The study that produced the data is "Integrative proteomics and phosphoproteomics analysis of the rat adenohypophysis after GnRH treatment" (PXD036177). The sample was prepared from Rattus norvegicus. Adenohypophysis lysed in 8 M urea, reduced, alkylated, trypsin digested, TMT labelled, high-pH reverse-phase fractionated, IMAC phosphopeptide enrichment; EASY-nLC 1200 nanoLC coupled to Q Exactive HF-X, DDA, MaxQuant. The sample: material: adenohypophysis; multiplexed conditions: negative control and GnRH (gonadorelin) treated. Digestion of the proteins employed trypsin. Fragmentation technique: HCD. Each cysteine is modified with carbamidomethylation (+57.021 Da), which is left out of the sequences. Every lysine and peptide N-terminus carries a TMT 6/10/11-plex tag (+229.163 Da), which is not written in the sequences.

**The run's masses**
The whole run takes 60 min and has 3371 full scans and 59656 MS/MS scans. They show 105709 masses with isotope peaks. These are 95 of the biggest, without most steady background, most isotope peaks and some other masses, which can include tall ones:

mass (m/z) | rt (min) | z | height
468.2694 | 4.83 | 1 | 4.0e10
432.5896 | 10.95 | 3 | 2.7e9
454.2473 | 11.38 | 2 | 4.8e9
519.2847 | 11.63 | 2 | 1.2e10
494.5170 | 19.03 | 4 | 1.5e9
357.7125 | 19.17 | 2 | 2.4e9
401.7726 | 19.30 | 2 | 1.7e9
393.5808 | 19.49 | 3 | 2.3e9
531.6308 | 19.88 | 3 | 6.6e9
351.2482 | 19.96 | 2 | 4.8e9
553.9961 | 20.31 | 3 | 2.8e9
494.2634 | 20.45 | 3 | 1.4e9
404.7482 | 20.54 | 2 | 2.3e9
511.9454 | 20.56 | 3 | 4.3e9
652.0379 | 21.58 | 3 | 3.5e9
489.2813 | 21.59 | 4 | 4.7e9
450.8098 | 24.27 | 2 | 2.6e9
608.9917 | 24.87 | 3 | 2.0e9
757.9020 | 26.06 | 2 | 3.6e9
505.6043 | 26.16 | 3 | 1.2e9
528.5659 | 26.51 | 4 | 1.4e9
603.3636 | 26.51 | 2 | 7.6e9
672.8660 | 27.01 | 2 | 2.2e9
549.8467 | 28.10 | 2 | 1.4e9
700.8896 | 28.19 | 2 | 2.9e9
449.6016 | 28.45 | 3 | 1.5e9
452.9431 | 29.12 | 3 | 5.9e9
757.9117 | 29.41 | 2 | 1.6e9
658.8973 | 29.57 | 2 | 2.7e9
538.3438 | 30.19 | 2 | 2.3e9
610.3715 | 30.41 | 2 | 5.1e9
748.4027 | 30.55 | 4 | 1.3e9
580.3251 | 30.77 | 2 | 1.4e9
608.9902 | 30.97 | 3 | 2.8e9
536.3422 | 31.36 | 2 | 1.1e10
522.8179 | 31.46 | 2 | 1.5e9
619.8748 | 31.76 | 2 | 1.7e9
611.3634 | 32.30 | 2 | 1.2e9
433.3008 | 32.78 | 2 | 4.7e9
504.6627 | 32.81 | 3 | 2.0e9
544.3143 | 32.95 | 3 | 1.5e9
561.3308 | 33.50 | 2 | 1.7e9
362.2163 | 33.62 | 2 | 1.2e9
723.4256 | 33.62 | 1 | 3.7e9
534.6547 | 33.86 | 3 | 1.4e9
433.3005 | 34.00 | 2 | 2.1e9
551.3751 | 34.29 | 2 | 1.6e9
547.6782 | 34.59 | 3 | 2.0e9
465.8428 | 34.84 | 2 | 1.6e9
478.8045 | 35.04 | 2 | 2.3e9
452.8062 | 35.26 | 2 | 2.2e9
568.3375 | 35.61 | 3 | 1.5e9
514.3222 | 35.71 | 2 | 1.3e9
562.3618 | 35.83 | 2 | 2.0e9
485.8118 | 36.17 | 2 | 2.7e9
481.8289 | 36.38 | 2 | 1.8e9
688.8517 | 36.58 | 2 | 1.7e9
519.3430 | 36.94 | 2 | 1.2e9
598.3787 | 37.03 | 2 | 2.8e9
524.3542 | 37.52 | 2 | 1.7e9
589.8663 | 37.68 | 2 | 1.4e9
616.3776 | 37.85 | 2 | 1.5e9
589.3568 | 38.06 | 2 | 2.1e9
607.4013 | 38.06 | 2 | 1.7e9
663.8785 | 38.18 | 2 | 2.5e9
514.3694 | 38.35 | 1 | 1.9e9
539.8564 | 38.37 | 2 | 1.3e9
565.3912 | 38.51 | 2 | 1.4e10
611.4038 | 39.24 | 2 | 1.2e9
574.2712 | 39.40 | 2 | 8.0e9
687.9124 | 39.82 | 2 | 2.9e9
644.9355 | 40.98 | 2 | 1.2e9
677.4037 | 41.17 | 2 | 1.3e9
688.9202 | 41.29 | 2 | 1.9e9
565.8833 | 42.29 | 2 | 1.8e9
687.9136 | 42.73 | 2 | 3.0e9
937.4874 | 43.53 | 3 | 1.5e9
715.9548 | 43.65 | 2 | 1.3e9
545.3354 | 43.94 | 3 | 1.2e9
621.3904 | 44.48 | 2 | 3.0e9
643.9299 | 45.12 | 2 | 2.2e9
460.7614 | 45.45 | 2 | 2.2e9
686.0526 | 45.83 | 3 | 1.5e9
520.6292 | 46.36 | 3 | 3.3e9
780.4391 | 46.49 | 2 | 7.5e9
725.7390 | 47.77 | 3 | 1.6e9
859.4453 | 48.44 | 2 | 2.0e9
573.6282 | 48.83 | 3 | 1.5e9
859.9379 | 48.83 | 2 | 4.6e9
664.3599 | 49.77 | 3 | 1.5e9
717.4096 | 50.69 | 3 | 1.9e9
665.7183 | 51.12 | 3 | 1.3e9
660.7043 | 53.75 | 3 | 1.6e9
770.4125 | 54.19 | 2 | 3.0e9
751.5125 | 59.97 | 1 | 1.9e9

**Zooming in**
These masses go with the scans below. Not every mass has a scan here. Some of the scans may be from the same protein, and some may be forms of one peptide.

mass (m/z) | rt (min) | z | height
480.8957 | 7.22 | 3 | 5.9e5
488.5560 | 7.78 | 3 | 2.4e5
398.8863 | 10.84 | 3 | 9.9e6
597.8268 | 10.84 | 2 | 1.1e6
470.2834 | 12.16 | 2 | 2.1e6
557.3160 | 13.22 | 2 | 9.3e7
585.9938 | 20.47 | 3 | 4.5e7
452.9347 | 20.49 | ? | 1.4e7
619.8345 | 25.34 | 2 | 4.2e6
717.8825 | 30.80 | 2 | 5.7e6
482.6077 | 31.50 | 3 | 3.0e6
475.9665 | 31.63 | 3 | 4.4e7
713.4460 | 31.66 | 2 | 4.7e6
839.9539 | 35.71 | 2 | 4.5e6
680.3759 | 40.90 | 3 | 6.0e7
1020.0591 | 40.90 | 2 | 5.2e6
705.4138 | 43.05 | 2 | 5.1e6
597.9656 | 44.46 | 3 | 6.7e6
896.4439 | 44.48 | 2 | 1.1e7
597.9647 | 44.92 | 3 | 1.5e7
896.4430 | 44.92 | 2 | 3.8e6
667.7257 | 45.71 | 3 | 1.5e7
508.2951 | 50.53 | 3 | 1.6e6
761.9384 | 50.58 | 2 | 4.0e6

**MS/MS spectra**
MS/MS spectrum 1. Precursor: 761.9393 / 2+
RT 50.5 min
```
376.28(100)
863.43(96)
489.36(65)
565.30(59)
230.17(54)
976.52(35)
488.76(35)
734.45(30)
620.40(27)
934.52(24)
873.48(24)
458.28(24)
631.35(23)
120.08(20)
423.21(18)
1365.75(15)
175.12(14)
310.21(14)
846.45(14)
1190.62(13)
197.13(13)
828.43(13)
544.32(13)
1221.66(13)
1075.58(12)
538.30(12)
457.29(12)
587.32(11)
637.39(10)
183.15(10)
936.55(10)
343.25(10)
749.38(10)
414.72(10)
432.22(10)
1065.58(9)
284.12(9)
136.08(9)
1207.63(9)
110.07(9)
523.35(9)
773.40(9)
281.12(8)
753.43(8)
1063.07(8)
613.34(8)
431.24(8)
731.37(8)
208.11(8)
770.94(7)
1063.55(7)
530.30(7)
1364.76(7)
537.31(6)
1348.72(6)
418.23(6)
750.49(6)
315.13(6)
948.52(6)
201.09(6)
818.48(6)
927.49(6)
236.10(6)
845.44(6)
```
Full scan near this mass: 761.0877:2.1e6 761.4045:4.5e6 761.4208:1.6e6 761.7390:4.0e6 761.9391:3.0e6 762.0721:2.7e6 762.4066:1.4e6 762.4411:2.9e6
Annotated peaks: 120.08 -> imm F | 230.17 -> tag ion | 343.25 -> b1 | 376.28 -> y1 | 458.28 -> b2 | 523.35 -> y2 | 587.32 -> b3 | 637.39 -> y3 | 753.43 -> p-NH3^2+ | 773.40 -> b4 | 936.55 -> y5 | 1065.58 -> y6
First choice: LDEWLNFK
Match probability: 99%
Another precursor seems to contribute: MGFPSNIVDSAAENMIK (3+), giving 418.23 -> b2 | 489.36 -> y2 | 565.30 -> b3 | 620.40 -> y3 | 734.45 -> y4 | 863.43 -> b6 | 934.52 -> y6 | 976.52 -> b7 | 1075.58 -> b8

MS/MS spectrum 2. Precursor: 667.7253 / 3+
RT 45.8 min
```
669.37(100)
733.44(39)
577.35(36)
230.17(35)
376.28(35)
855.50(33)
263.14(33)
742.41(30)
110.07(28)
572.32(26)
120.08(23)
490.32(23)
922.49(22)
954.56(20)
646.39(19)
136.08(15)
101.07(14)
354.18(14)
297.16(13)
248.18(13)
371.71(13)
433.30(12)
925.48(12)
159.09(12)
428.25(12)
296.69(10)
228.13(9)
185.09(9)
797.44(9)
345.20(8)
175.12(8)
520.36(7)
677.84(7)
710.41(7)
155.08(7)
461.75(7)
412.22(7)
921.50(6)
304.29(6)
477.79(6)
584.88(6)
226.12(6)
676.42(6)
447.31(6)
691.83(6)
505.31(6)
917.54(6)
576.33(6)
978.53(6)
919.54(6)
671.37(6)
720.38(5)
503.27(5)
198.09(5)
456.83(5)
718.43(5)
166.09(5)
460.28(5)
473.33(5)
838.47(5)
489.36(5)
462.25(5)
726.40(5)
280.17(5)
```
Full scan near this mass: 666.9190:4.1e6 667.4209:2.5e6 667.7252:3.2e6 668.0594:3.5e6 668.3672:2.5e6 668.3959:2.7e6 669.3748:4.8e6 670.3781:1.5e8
Annotated peaks: 101.07 -> imm Q | 230.17 -> tag ion | 376.28 -> y1 | 428.25 -> int(IVQS) | 433.30 -> y2 | 460.28 -> b2 | 490.32 -> y3 | 577.35 -> y4 | 671.37 -> b4 | 676.42 -> y5 | 733.44 -> y6 | 742.41 -> b5 | 838.47 -> b6-NH3 | 855.50 -> b6 | 919.54 -> y8 | 954.56 -> b7
First choice: VMPNAIVQSVGVSGGK
Match probability: 99%

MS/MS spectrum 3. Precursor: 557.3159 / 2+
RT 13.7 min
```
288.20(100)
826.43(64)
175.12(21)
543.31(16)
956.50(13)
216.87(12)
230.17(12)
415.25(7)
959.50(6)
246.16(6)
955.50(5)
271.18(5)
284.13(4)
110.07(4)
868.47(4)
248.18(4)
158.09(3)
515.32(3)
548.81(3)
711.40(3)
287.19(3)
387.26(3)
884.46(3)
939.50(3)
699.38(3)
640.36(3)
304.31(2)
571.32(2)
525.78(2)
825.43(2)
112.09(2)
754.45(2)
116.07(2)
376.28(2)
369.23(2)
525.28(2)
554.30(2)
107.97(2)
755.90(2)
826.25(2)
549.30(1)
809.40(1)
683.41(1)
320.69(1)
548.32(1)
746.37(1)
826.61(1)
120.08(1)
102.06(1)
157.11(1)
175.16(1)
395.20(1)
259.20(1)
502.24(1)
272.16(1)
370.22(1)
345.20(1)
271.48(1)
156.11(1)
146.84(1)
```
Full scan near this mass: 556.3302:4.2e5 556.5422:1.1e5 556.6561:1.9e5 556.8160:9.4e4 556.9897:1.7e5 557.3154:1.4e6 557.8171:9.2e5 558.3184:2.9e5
Annotated peaks: 112.09 -> imm R-NH3 | 157.11 -> y1-H2O | 158.09 -> y1-NH3 | 175.12 -> y1 | 230.17 -> tag ion | 259.20 -> a1 | 271.18 -> y2-NH3 | 284.13 -> int(PAD) | 287.19 -> b1 | 288.20 -> y2 | 387.26 -> a2 | 415.25 -> b2 | 515.32 -> a3 | 543.31 -> b3 | 548.81 -> p-NH3^2+ | 554.30 -> y5-NH3 | 571.32 -> y5 | 640.36 -> b4 | 683.41 -> a5 | 699.38 -> y6 | 711.40 -> b5 | 809.40 -> b6-NH3 | 826.43 -> b6
First choice: GQQPADLR
Match probability: 99%

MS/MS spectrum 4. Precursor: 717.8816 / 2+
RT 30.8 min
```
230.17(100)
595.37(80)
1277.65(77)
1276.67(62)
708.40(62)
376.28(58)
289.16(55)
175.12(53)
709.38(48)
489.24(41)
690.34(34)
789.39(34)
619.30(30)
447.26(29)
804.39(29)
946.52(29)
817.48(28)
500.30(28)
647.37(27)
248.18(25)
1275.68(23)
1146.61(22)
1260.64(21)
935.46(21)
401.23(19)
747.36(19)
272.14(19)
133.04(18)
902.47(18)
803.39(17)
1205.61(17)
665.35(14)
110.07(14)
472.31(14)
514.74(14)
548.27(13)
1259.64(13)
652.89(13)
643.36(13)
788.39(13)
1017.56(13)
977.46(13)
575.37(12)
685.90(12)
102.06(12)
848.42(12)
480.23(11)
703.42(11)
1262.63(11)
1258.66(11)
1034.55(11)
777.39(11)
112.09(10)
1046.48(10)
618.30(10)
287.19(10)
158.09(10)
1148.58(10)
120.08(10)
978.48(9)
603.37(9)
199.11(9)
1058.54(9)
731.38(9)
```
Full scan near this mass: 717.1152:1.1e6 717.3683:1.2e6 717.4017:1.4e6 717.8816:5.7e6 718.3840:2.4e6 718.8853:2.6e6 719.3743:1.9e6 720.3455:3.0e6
Annotated peaks: 102.06 -> imm E | 112.09 -> imm R-NH3 | 120.08 -> imm F | 158.09 -> y1-NH3 | 175.12 -> y1 | 230.17 -> tag ion | 272.14 -> y2-NH3 | 287.19 -> b1 | 289.16 -> y2 | 401.23 -> b2 | 472.31 -> a3 | 489.24 -> y4 | 500.30 -> b3 | 647.37 -> b4 | 788.39 -> y7 | 817.48 -> b6 | 935.46 -> y8 | 946.52 -> b7 | 1017.56 -> b8 | 1146.61 -> b9 | 1148.58 -> y10 | 1260.64 -> b10
First choice: GNVFAVEAENR
Match probability: 99%

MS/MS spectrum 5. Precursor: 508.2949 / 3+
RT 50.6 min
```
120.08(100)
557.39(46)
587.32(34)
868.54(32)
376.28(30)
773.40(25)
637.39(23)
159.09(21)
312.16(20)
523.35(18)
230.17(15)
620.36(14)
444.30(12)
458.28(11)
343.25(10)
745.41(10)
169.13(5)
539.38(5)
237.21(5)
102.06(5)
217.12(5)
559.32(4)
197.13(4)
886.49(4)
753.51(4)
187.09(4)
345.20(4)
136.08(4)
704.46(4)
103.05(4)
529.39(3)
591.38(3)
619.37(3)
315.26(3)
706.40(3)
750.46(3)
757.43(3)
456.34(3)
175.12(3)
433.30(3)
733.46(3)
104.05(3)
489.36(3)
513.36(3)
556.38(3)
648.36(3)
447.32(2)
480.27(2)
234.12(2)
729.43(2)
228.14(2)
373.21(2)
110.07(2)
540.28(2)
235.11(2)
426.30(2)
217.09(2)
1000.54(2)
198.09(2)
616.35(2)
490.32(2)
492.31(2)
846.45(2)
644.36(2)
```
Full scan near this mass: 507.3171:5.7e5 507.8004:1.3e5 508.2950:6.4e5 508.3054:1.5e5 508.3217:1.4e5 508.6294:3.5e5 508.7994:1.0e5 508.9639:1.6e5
The same neutral mass as scan 1, at another charge and at about the same time. Shared peaks include scan 1's b1, b2, b3, b4, y1, y2 and y3.
Annotated peaks: 102.06 -> imm E | 120.08 -> imm F | 159.09 -> imm W | 228.14 -> int(LN) | 230.17 -> tag ion | 315.26 -> a1 | 343.25 -> b1 | 376.28 -> y1 | 458.28 -> b2 | 523.35 -> y2 | 587.32 -> b3 | 620.36 -> y3-NH3 | 637.39 -> y3 | 745.41 -> a4 | 773.40 -> b4 | 886.49 -> b5
First choice: LDEWLNFK
Match probability: 99%

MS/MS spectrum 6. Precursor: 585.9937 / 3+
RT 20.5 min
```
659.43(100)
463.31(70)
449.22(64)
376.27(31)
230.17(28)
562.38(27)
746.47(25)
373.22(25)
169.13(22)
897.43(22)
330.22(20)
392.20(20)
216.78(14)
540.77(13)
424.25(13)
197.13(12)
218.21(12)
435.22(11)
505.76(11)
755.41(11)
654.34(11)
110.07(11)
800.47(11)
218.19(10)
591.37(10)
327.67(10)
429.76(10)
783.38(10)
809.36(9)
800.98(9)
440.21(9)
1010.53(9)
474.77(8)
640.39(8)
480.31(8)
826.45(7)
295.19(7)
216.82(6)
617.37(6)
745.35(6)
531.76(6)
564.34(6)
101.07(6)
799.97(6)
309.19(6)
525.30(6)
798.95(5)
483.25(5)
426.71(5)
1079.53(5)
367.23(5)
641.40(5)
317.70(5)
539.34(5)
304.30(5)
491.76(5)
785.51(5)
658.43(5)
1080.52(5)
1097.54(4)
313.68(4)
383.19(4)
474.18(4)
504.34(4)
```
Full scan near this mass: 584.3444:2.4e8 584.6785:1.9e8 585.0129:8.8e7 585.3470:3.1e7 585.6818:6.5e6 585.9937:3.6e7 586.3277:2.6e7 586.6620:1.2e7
Annotated peaks: 110.07 -> imm H | 169.13 -> int(PV-CO) | 197.13 -> int(PV) | 230.17 -> tag ion | 327.67 -> b4^2+ | 330.22 -> y4^2+ | 376.27 -> y1 | 383.19 -> b5-H2O^2+ | 392.20 -> b5^2+ | 424.25 -> b2 | 440.21 -> b6-H2O^2+ | 449.22 -> b6^2+ | 463.31 -> y2 | 474.18 -> int(TEEN) | 505.76 -> b7^2+ | 525.30 -> b3 | 540.77 -> b8-NH3^2+ | 562.38 -> y3 | 654.34 -> b4 | 659.43 -> y4 | 746.47 -> y5 | 783.38 -> b5 | 897.43 -> b6 | 1079.53 -> b8-H2O | 1080.52 -> b8-NH3 | 1097.54 -> b8
First choice: GHTEENLSPVSK
Match probability: 99%

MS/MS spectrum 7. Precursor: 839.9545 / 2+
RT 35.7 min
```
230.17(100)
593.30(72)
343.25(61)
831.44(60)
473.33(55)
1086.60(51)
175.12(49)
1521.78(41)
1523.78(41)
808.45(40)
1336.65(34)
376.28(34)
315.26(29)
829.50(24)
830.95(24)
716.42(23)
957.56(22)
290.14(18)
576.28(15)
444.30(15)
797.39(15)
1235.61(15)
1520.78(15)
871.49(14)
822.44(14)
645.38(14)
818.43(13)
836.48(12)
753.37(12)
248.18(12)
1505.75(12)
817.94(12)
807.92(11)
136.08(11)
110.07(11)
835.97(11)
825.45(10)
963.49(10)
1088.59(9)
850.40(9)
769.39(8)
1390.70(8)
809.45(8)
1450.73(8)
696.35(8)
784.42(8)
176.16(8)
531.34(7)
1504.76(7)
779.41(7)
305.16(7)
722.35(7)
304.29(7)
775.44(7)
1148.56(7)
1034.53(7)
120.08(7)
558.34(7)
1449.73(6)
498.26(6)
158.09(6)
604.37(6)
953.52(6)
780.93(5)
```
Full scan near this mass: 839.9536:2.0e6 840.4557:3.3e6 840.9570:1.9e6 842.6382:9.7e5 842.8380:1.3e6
Annotated peaks: 120.08 -> imm F | 158.09 -> y1-NH3 | 175.12 -> y1 | 230.17 -> tag ion | 305.16 -> y2-NH3 | 315.26 -> a1 | 343.25 -> b1 | 444.30 -> b2 | 531.34 -> b3 | 576.28 -> y5-NH3 | 593.30 -> y5 | 645.38 -> b4 | 716.42 -> b5 | 722.35 -> y6 | 829.50 -> b6 | 830.95 -> p-H2O^2+ | 831.44 -> p-NH3^2+ | 850.40 -> y7 | 957.56 -> b7 | 963.49 -> y8 | 1034.53 -> y9 | 1086.60 -> b8 | 1148.56 -> y10 | 1235.61 -> y11 | 1336.65 -> y12
First choice: LTSNALQEPSSFR
Match probability: 99%

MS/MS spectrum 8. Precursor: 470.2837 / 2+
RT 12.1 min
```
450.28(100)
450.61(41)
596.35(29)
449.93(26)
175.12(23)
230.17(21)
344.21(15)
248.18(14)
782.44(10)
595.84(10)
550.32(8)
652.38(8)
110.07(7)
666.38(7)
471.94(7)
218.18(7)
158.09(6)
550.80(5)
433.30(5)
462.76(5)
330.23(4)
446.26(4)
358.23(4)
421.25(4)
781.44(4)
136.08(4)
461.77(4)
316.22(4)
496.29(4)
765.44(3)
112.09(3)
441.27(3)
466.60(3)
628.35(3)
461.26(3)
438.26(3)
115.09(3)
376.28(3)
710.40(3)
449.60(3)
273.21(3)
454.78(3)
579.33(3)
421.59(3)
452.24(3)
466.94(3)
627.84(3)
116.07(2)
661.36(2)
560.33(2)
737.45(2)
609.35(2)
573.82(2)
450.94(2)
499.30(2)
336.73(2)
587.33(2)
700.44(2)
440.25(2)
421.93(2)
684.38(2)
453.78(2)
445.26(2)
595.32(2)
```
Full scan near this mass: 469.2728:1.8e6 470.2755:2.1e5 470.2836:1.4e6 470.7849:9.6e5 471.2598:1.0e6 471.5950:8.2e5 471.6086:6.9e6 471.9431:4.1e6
Annotated peaks: 112.09 -> imm R-NH3 | 158.09 -> y1-NH3 | 175.12 -> y1 | 230.17 -> tag ion | 316.22 -> a1 | 344.21 -> b1 | 441.27 -> b2 | 461.77 -> p-NH3^2+ | 499.30 -> y5 | 579.33 -> y6-NH3 | 596.35 -> y6 | 609.35 -> b4 | 666.38 -> b5 | 737.45 -> a6 | 765.44 -> b6
First choice: NPPAGVR
Match probability: 95%

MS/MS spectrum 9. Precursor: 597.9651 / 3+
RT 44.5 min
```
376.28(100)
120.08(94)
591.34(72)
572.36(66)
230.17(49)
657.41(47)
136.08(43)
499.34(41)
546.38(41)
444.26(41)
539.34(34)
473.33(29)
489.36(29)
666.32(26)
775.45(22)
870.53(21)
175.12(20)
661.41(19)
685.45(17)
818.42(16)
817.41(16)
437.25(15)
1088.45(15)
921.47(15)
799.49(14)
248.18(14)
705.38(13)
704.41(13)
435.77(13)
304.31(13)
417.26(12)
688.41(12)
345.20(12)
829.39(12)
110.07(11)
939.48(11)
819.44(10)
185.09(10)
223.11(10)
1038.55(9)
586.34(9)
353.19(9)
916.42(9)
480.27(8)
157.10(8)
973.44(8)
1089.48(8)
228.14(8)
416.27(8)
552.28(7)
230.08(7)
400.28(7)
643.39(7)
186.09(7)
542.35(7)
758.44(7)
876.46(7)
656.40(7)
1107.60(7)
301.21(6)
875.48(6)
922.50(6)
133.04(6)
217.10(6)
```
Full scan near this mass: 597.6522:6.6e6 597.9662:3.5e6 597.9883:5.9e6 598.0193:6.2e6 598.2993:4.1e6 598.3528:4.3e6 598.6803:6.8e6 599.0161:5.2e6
Annotated peaks: 120.08 -> imm F | 136.08 -> imm Y | 175.12 -> y1 | 230.17 -> tag ion | 345.20 -> b1 | 416.27 -> a2 | 437.25 -> y3 | 444.26 -> b2 | 552.28 -> y4 | 591.34 -> b3 | 666.32 -> y5 | 704.41 -> b4 | 819.44 -> b5 | 829.39 -> y6 | 876.46 -> b6 | 916.42 -> y7 | 973.44 -> y8 | 1088.45 -> y9
First choice: DVFLN(deam)GSYNDYVR
Match probability: 99%

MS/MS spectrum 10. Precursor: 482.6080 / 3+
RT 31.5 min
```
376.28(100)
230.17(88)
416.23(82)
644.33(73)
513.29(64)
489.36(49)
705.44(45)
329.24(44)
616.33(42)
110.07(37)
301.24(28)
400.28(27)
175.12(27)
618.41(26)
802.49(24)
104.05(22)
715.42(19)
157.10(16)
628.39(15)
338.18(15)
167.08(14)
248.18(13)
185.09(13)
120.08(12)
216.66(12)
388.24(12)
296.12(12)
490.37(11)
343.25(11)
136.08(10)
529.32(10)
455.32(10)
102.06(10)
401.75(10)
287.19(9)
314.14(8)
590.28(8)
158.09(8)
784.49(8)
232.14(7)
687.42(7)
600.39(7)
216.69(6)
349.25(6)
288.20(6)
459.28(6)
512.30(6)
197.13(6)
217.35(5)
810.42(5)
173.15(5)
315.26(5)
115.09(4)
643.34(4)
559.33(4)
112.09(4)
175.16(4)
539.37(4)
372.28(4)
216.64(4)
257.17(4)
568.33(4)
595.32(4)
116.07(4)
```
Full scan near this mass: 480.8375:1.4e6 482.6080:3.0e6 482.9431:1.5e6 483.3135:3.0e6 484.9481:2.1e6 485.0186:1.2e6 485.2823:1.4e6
Annotated peaks: 102.06 -> imm E | 104.05 -> imm M | 157.10 -> int(PS-CO) | 167.08 -> int(PS-H2O) | 185.09 -> int(PS) | 230.17 -> tag ion | 287.19 -> b1 | 296.12 -> int(PSE-H2O) | 314.14 -> int(PSE) | 376.28 -> y1 | 388.24 -> a2 | 401.75 -> y5^2+ | 416.23 -> b2 | 489.36 -> y2 | 513.29 -> b3 | 600.39 -> y3-H2O | 616.33 -> a4 | 618.41 -> y3 | 644.33 -> b4 | 687.42 -> y4-H2O | 705.44 -> y4 | 784.49 -> y5-H2O | 802.49 -> y5
First choice: GEPMPSELK
Match probability: 99%

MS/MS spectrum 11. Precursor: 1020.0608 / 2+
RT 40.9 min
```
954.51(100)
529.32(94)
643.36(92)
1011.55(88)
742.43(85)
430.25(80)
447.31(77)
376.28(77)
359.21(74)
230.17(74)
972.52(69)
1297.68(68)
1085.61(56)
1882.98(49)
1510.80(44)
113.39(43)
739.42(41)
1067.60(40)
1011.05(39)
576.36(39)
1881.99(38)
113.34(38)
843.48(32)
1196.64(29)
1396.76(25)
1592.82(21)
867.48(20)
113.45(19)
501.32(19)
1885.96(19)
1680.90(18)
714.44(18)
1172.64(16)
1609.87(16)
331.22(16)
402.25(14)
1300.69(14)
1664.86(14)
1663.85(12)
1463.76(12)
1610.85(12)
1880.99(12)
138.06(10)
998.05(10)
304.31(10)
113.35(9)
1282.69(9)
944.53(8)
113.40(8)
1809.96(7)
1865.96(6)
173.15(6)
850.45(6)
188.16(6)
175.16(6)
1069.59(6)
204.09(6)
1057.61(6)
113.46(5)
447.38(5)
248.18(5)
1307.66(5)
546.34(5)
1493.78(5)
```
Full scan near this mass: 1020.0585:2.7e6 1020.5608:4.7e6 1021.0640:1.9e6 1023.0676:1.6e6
Annotated peaks: 230.17 -> tag ion | 331.22 -> a1 | 359.21 -> b1 | 376.28 -> y1 | 402.25 -> a2 | 430.25 -> b2 | 447.31 -> y2 | 501.32 -> a3 | 529.32 -> b3 | 576.36 -> y3 | 643.36 -> b4 | 714.44 -> a5 | 739.42 -> y4 | 742.43 -> b5 | 843.48 -> b6 | 850.45 -> y5-NH3 | 867.48 -> y5 | 944.53 -> a7 | 954.51 -> y6 | 972.52 -> b7 | 1011.05 -> p-H2O^2+ | 1011.55 -> p-NH3^2+ | 1057.61 -> a8 | 1067.60 -> y7 | 1085.61 -> b8 | 1172.64 -> b9 | 1196.64 -> y8 | 1282.69 -> b10-H2O | 1297.68 -> y9 | 1396.76 -> y10 | 1463.76 -> b11 | 1493.78 -> y11-NH3 | 1510.80 -> y11 | 1592.82 -> b12 | 1609.87 -> y12 | 1663.85 -> b13 | 1664.86 -> b13 iso1 | 1680.90 -> y13
First choice: EAVNVTEISQYEAK
Match probability: 99%

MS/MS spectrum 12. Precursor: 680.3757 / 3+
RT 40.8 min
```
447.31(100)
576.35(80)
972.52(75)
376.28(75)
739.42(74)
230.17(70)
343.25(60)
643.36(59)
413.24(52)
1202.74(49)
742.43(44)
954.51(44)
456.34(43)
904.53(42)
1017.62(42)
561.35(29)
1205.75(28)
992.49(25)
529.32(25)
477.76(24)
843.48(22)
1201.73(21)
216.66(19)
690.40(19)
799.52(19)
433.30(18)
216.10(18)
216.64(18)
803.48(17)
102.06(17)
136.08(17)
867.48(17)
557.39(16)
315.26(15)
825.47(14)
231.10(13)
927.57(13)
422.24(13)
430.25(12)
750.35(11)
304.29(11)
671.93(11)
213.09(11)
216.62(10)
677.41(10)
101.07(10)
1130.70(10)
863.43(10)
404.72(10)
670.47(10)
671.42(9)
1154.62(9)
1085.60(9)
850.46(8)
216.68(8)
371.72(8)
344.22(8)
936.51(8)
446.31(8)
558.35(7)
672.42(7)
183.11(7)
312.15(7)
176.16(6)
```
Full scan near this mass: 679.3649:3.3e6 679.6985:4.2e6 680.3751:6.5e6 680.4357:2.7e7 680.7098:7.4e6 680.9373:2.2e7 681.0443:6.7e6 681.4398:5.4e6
The same neutral mass as scan 11, in a different charge state and at about the same time. Shared peaks include scan 11's b7, b8, y1, y2, y3, y4, y5 and y6.
Annotated peaks: 101.07 -> imm Q | 102.06 -> imm E | 136.08 -> imm Y | 213.09 -> int(TE-H2O) | 216.10 -> int(SQ) | 230.17 -> tag ion | 231.10 -> int(TE) | 376.28 -> y1 | 430.25 -> b2 | 447.31 -> y2 | 477.76 -> y6^2+ | 529.32 -> b3 | 558.35 -> y3-H2O | 576.35 -> y3 | 643.36 -> b4 | 739.42 -> y4 | 742.43 -> b5 | 825.47 -> b6-H2O | 843.48 -> b6 | 850.46 -> y5-NH3 | 867.48 -> y5 | 936.51 -> y6-H2O | 954.51 -> y6 | 972.52 -> b7 | 1085.60 -> b8 | 1154.62 -> b9-H2O
First choice: EAVNVTEISQYEAK
Match probability: 99%
Another precursor seems to contribute: LITLEQGK (2+), giving 433.30 -> y2 | 456.34 -> b2 | 561.35 -> y3 | 670.47 -> b4 | 690.40 -> y4 | 799.52 -> b5 | 803.48 -> y5 | 904.53 -> y6 | 927.57 -> b6 | 1017.62 -> y7

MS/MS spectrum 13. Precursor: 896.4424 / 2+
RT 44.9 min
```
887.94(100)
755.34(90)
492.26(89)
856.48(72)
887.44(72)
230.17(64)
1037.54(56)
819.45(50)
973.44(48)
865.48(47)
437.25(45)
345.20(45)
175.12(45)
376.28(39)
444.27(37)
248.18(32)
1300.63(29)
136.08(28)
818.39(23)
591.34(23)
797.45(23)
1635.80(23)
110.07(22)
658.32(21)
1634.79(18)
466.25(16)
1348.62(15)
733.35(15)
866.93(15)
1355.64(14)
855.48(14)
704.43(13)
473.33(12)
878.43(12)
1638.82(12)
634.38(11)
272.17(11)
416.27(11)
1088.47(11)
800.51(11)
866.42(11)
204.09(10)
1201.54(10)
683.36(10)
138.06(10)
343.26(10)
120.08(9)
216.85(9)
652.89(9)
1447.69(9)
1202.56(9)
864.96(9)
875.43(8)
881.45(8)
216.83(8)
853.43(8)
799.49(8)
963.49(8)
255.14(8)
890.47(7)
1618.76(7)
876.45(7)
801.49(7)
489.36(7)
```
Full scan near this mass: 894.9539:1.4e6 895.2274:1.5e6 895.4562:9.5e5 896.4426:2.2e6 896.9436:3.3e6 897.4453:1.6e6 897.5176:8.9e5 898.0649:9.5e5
The same neutral mass as scan 9, in a different charge state and at about the same time. The peaks in common include that scan's b2, b3, b4, b5, y1, y3, y8 and y9.
Annotated peaks: 120.08 -> imm F | 136.08 -> imm Y | 175.12 -> y1 | 230.17 -> tag ion | 345.20 -> b1 | 416.27 -> a2 | 437.25 -> y3 | 444.27 -> b2 | 591.34 -> b3 | 704.43 -> b4 | 819.45 -> b5 | 887.44 -> p-H2O^2+ | 887.94 -> p-NH3^2+ | 963.49 -> b7 | 973.44 -> y8 | 1088.47 -> y9 | 1348.62 -> y11 | 1355.64 -> b10 | 1447.69 -> y12
First choice: DVFLN(deam)GSYNDYVR
Match probability: 99%

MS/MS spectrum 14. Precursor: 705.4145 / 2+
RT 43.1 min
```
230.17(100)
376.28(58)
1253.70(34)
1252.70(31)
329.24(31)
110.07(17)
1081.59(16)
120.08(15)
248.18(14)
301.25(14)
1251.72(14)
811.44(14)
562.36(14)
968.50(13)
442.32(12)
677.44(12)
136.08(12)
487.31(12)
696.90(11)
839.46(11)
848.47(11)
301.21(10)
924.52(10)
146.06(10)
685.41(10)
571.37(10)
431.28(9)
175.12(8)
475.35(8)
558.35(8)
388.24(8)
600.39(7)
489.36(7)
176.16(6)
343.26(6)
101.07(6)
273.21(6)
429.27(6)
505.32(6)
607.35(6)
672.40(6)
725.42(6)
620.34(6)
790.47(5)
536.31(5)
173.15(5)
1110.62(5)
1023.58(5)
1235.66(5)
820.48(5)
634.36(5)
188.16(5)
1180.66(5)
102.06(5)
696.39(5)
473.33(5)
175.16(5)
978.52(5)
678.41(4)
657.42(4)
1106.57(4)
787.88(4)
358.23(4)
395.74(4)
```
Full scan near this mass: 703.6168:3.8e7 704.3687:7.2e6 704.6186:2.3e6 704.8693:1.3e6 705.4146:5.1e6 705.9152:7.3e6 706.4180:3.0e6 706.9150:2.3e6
Annotated peaks: 102.06 -> imm E | 136.08 -> imm Y | 230.17 -> tag ion | 301.25 -> a1 | 329.24 -> b1 | 376.28 -> y1 | 442.32 -> b2 | 562.36 -> y2 | 571.37 -> b3 | 685.41 -> b4 | 696.90 -> p-NH3^2+ | 725.42 -> y3 | 820.48 -> a5 | 839.46 -> y4 | 848.47 -> b5 | 968.50 -> y5 | 1081.59 -> y6
First choice: VIENYWK
Match probability: 99%

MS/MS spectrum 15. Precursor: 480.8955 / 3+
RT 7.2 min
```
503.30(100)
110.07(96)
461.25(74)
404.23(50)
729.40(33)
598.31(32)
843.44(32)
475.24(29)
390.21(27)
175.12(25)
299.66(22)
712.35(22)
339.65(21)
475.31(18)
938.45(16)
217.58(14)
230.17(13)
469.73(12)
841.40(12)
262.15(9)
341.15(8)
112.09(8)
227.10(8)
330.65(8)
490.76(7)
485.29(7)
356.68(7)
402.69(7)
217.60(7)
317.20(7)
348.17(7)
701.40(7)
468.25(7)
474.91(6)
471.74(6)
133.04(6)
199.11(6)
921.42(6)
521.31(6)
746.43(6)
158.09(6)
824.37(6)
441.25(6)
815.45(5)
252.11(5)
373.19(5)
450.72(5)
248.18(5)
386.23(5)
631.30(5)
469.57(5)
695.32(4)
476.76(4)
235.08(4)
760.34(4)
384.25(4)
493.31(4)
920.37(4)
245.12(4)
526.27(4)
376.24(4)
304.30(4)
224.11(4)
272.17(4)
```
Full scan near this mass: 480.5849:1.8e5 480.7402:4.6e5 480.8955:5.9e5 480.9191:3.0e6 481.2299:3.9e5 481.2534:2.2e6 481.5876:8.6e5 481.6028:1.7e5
Annotated peaks: 110.07 -> imm H | 112.09 -> imm R-NH3 | 133.04 -> imm C(cam) | 158.09 -> y1-NH3 | 175.12 -> y1 | 230.17 -> tag ion | 272.17 -> y2 | 384.25 -> b2 | 469.73 -> b6^2+ | 493.31 -> a3 | 521.31 -> b3 | 631.30 -> y5 | 760.34 -> y6 | 920.37 -> y7 | 921.42 -> b6-NH3 | 938.45 -> b6
First choice: GPHCEQACPR
Match probability: 99%
Another precursor seems to contribute: SSVPENHAQSR (3+), giving 262.15 -> y2 | 390.21 -> y3 | 404.23 -> b2 | 461.25 -> y4 | 503.30 -> b3 | 598.31 -> y5 | 712.35 -> y6 | 729.40 -> b5 | 841.40 -> y7 | 843.44 -> b6

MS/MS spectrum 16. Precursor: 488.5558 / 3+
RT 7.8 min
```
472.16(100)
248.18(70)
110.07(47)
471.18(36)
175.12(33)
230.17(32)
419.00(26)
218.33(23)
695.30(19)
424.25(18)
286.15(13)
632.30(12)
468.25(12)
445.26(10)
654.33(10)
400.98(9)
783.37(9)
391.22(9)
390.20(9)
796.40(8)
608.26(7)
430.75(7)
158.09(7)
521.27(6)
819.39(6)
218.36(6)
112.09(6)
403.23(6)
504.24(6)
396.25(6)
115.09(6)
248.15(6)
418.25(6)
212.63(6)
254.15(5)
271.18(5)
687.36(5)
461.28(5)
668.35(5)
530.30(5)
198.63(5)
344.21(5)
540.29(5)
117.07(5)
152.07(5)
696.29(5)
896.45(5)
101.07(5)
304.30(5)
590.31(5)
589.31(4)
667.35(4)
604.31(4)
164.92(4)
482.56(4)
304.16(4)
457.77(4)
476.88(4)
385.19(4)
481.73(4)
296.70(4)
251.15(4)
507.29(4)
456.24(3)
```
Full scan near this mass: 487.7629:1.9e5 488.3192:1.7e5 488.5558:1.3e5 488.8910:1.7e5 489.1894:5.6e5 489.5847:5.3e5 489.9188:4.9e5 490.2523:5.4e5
Annotated peaks: 101.07 -> imm Q | 110.07 -> imm H | 112.09 -> imm R-NH3 | 158.09 -> y1-NH3 | 175.12 -> y1 | 230.17 -> tag ion | 344.21 -> b1 | 385.19 -> b4^2+ | 504.24 -> b2 | 604.31 -> a3 | 608.26 -> y4 | 632.30 -> b3 | 695.30 -> y5
First choice: NCQHSCLCR
Match probability: 99%

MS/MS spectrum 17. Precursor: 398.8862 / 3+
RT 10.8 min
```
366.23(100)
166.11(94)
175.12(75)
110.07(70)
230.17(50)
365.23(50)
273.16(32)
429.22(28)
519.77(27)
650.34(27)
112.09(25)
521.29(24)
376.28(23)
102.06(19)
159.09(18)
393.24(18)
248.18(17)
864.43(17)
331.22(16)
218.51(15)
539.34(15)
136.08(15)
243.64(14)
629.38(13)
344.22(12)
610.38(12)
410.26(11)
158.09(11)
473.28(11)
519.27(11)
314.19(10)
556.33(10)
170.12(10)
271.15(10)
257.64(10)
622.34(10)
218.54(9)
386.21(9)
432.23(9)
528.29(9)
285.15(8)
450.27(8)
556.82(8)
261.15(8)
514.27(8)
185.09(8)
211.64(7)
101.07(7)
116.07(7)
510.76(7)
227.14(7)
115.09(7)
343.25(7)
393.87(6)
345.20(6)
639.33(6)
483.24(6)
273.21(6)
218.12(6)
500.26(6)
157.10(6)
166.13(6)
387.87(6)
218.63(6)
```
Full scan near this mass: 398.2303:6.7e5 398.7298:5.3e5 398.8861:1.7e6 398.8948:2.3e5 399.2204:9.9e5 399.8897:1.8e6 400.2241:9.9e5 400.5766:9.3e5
Annotated peaks: 101.07 -> imm Q | 102.06 -> imm E | 112.09 -> imm R-NH3 | 136.08 -> imm Y | 158.09 -> y1-NH3 | 166.11 -> y2^2+ | 175.12 -> y1 | 230.17 -> tag ion | 273.16 -> y4^2+ | 314.19 -> y2-NH3 | 331.22 -> y2 | 393.24 -> b1 | 429.22 -> y3-NH3 | 521.29 -> b2 | 528.29 -> y4-NH3 | 622.34 -> a3 | 650.34 -> b3 | 864.43 -> b5
First choice: YQEVDRR
Match probability: 98%

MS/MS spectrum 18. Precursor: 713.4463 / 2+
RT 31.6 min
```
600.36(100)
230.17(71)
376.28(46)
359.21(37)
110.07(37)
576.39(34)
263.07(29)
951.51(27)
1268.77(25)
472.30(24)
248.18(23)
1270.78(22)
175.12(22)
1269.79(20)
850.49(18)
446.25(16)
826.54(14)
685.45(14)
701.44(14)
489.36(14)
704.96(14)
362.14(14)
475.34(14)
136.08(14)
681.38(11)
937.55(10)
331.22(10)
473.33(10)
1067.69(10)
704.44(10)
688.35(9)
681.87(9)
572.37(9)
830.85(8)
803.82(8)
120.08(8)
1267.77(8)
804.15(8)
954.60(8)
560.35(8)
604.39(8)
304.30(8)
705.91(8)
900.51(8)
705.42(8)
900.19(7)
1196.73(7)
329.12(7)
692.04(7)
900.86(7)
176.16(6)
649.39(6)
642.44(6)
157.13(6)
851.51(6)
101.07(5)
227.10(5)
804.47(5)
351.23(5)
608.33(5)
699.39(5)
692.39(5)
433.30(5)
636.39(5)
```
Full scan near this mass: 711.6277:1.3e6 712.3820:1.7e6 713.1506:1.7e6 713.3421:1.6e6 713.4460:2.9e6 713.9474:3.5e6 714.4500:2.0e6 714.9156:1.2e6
Annotated peaks: 101.07 -> imm Q | 110.07 -> imm H | 230.17 -> tag ion | 331.22 -> a1 | 359.21 -> b1 | 376.28 -> y1 | 472.30 -> b2 | 489.36 -> y2 | 572.37 -> a3 | 576.39 -> y3 | 600.36 -> b3 | 704.44 -> p-H2O^2+ | 826.54 -> y5 | 850.49 -> b5 | 954.60 -> y6 | 1067.69 -> y7
First choice: ELQIHSLK
Match probability: 98%

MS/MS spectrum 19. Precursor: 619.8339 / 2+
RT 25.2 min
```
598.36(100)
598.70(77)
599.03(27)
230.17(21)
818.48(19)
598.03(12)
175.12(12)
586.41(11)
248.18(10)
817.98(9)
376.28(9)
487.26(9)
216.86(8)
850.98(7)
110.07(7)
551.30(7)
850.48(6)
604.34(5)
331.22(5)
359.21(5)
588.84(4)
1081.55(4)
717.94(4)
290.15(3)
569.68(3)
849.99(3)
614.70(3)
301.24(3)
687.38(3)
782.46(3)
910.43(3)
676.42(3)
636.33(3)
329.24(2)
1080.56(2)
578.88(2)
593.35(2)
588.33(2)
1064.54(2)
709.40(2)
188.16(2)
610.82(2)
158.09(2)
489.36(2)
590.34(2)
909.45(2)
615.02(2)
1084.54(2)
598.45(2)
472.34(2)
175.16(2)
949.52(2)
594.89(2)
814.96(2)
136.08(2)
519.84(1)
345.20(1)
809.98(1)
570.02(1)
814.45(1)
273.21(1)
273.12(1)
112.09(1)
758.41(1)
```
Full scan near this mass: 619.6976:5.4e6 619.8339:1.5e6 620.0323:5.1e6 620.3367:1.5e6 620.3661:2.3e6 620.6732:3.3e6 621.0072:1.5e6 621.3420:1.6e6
Annotated peaks: 112.09 -> imm R-NH3 | 136.08 -> imm Y | 158.09 -> y1-NH3 | 175.12 -> y1 | 230.17 -> tag ion | 273.12 -> y2-NH3 | 290.15 -> y2 | 301.24 -> a1 | 329.24 -> b1 | 593.35 -> b3 | 610.82 -> p-H2O^2+ | 910.43 -> y7 | 949.52 -> b6 | 1064.54 -> b7
First choice: VYTLNEDR
Match probability: 90%

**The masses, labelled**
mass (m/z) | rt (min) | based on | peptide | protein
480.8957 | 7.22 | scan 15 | GPHCEQACPR | Megf6
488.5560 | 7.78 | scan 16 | NCQHSCLCR | Megf6
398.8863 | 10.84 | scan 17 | YQEVDRR | Yt521
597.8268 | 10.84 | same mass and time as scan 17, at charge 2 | YQEVDRR | Yt521
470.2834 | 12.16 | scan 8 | NPPAGVR | Ythdc2
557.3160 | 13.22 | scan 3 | GQQPADLR | Atg2a
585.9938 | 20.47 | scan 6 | GHTEENLSPVSK | Fam169a
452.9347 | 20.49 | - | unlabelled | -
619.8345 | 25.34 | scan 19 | VYTLNEDR | Ppp4r3a
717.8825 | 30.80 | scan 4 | GNVFAVEAENR | Ythdc2
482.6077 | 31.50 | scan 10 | GEPMPSELK | Grhpr
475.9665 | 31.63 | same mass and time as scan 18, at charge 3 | ELQIHSLK | Fam169a
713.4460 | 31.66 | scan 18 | ELQIHSLK | Fam169a
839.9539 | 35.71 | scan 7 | LTSNALQEPSSFR | Ythdc2
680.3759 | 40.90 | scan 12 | EAVNVTEISQYEAK | Fam169a
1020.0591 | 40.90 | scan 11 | EAVNVTEISQYEAK | Fam169a
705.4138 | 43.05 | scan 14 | VIENYWK | Ppp4r3a
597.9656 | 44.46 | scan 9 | DVFLN(deam)GSYNDYVR | Yt521
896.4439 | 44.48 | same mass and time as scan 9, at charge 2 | DVFLN(deam)GSYNDYVR | Yt521
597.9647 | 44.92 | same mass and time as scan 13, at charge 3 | DVFLN(deam)GSYNDYVR | Yt521
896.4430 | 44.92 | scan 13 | DVFLN(deam)GSYNDYVR | Yt521
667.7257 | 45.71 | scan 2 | VMPNAIVQSVGVSGGK | Aifm1
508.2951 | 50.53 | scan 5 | LDEWLNFK | Ythdc2
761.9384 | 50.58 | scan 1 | LDEWLNFK | Ythdc2

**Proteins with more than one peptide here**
- Scans 1, 4, 5, 7 and 8: 4 peptides of 3'-5' RNA helicase YTHDC2 (Ythdc2, A0A8I5ZKH1). These scans cover residues 155-165, 680-686, 1073-1085 and 1111-1118 of its 1434 residues.
- Scans 6, 11, 12 and 18: 3 peptides of Family with sequence similarity 169, member A (Fam169a, A0A8I6G2A6). These scans cover residues 264-277, 303-310 and 506-517 of its 666 residues.
- Scans 9, 13 and 17: 2 peptides of YTH domain-containing family protein (Yt521, A6JCQ6). These scans cover residues 470-476 and 483-495 of its 628 residues.
- Scans 14 and 19: 2 peptides of SMEK homolog 1 (Ppp4r3a, A0A8I6AS21). These scans cover residues 10-17 and 620-626 of its 833 residues.
- Scans 15 and 16: 2 peptides of Multiple epidermal growth factor-like domains protein 6 (Megf6, O88281). These scans cover residues 1045-1053 and 1159-1168 of its 1574 residues.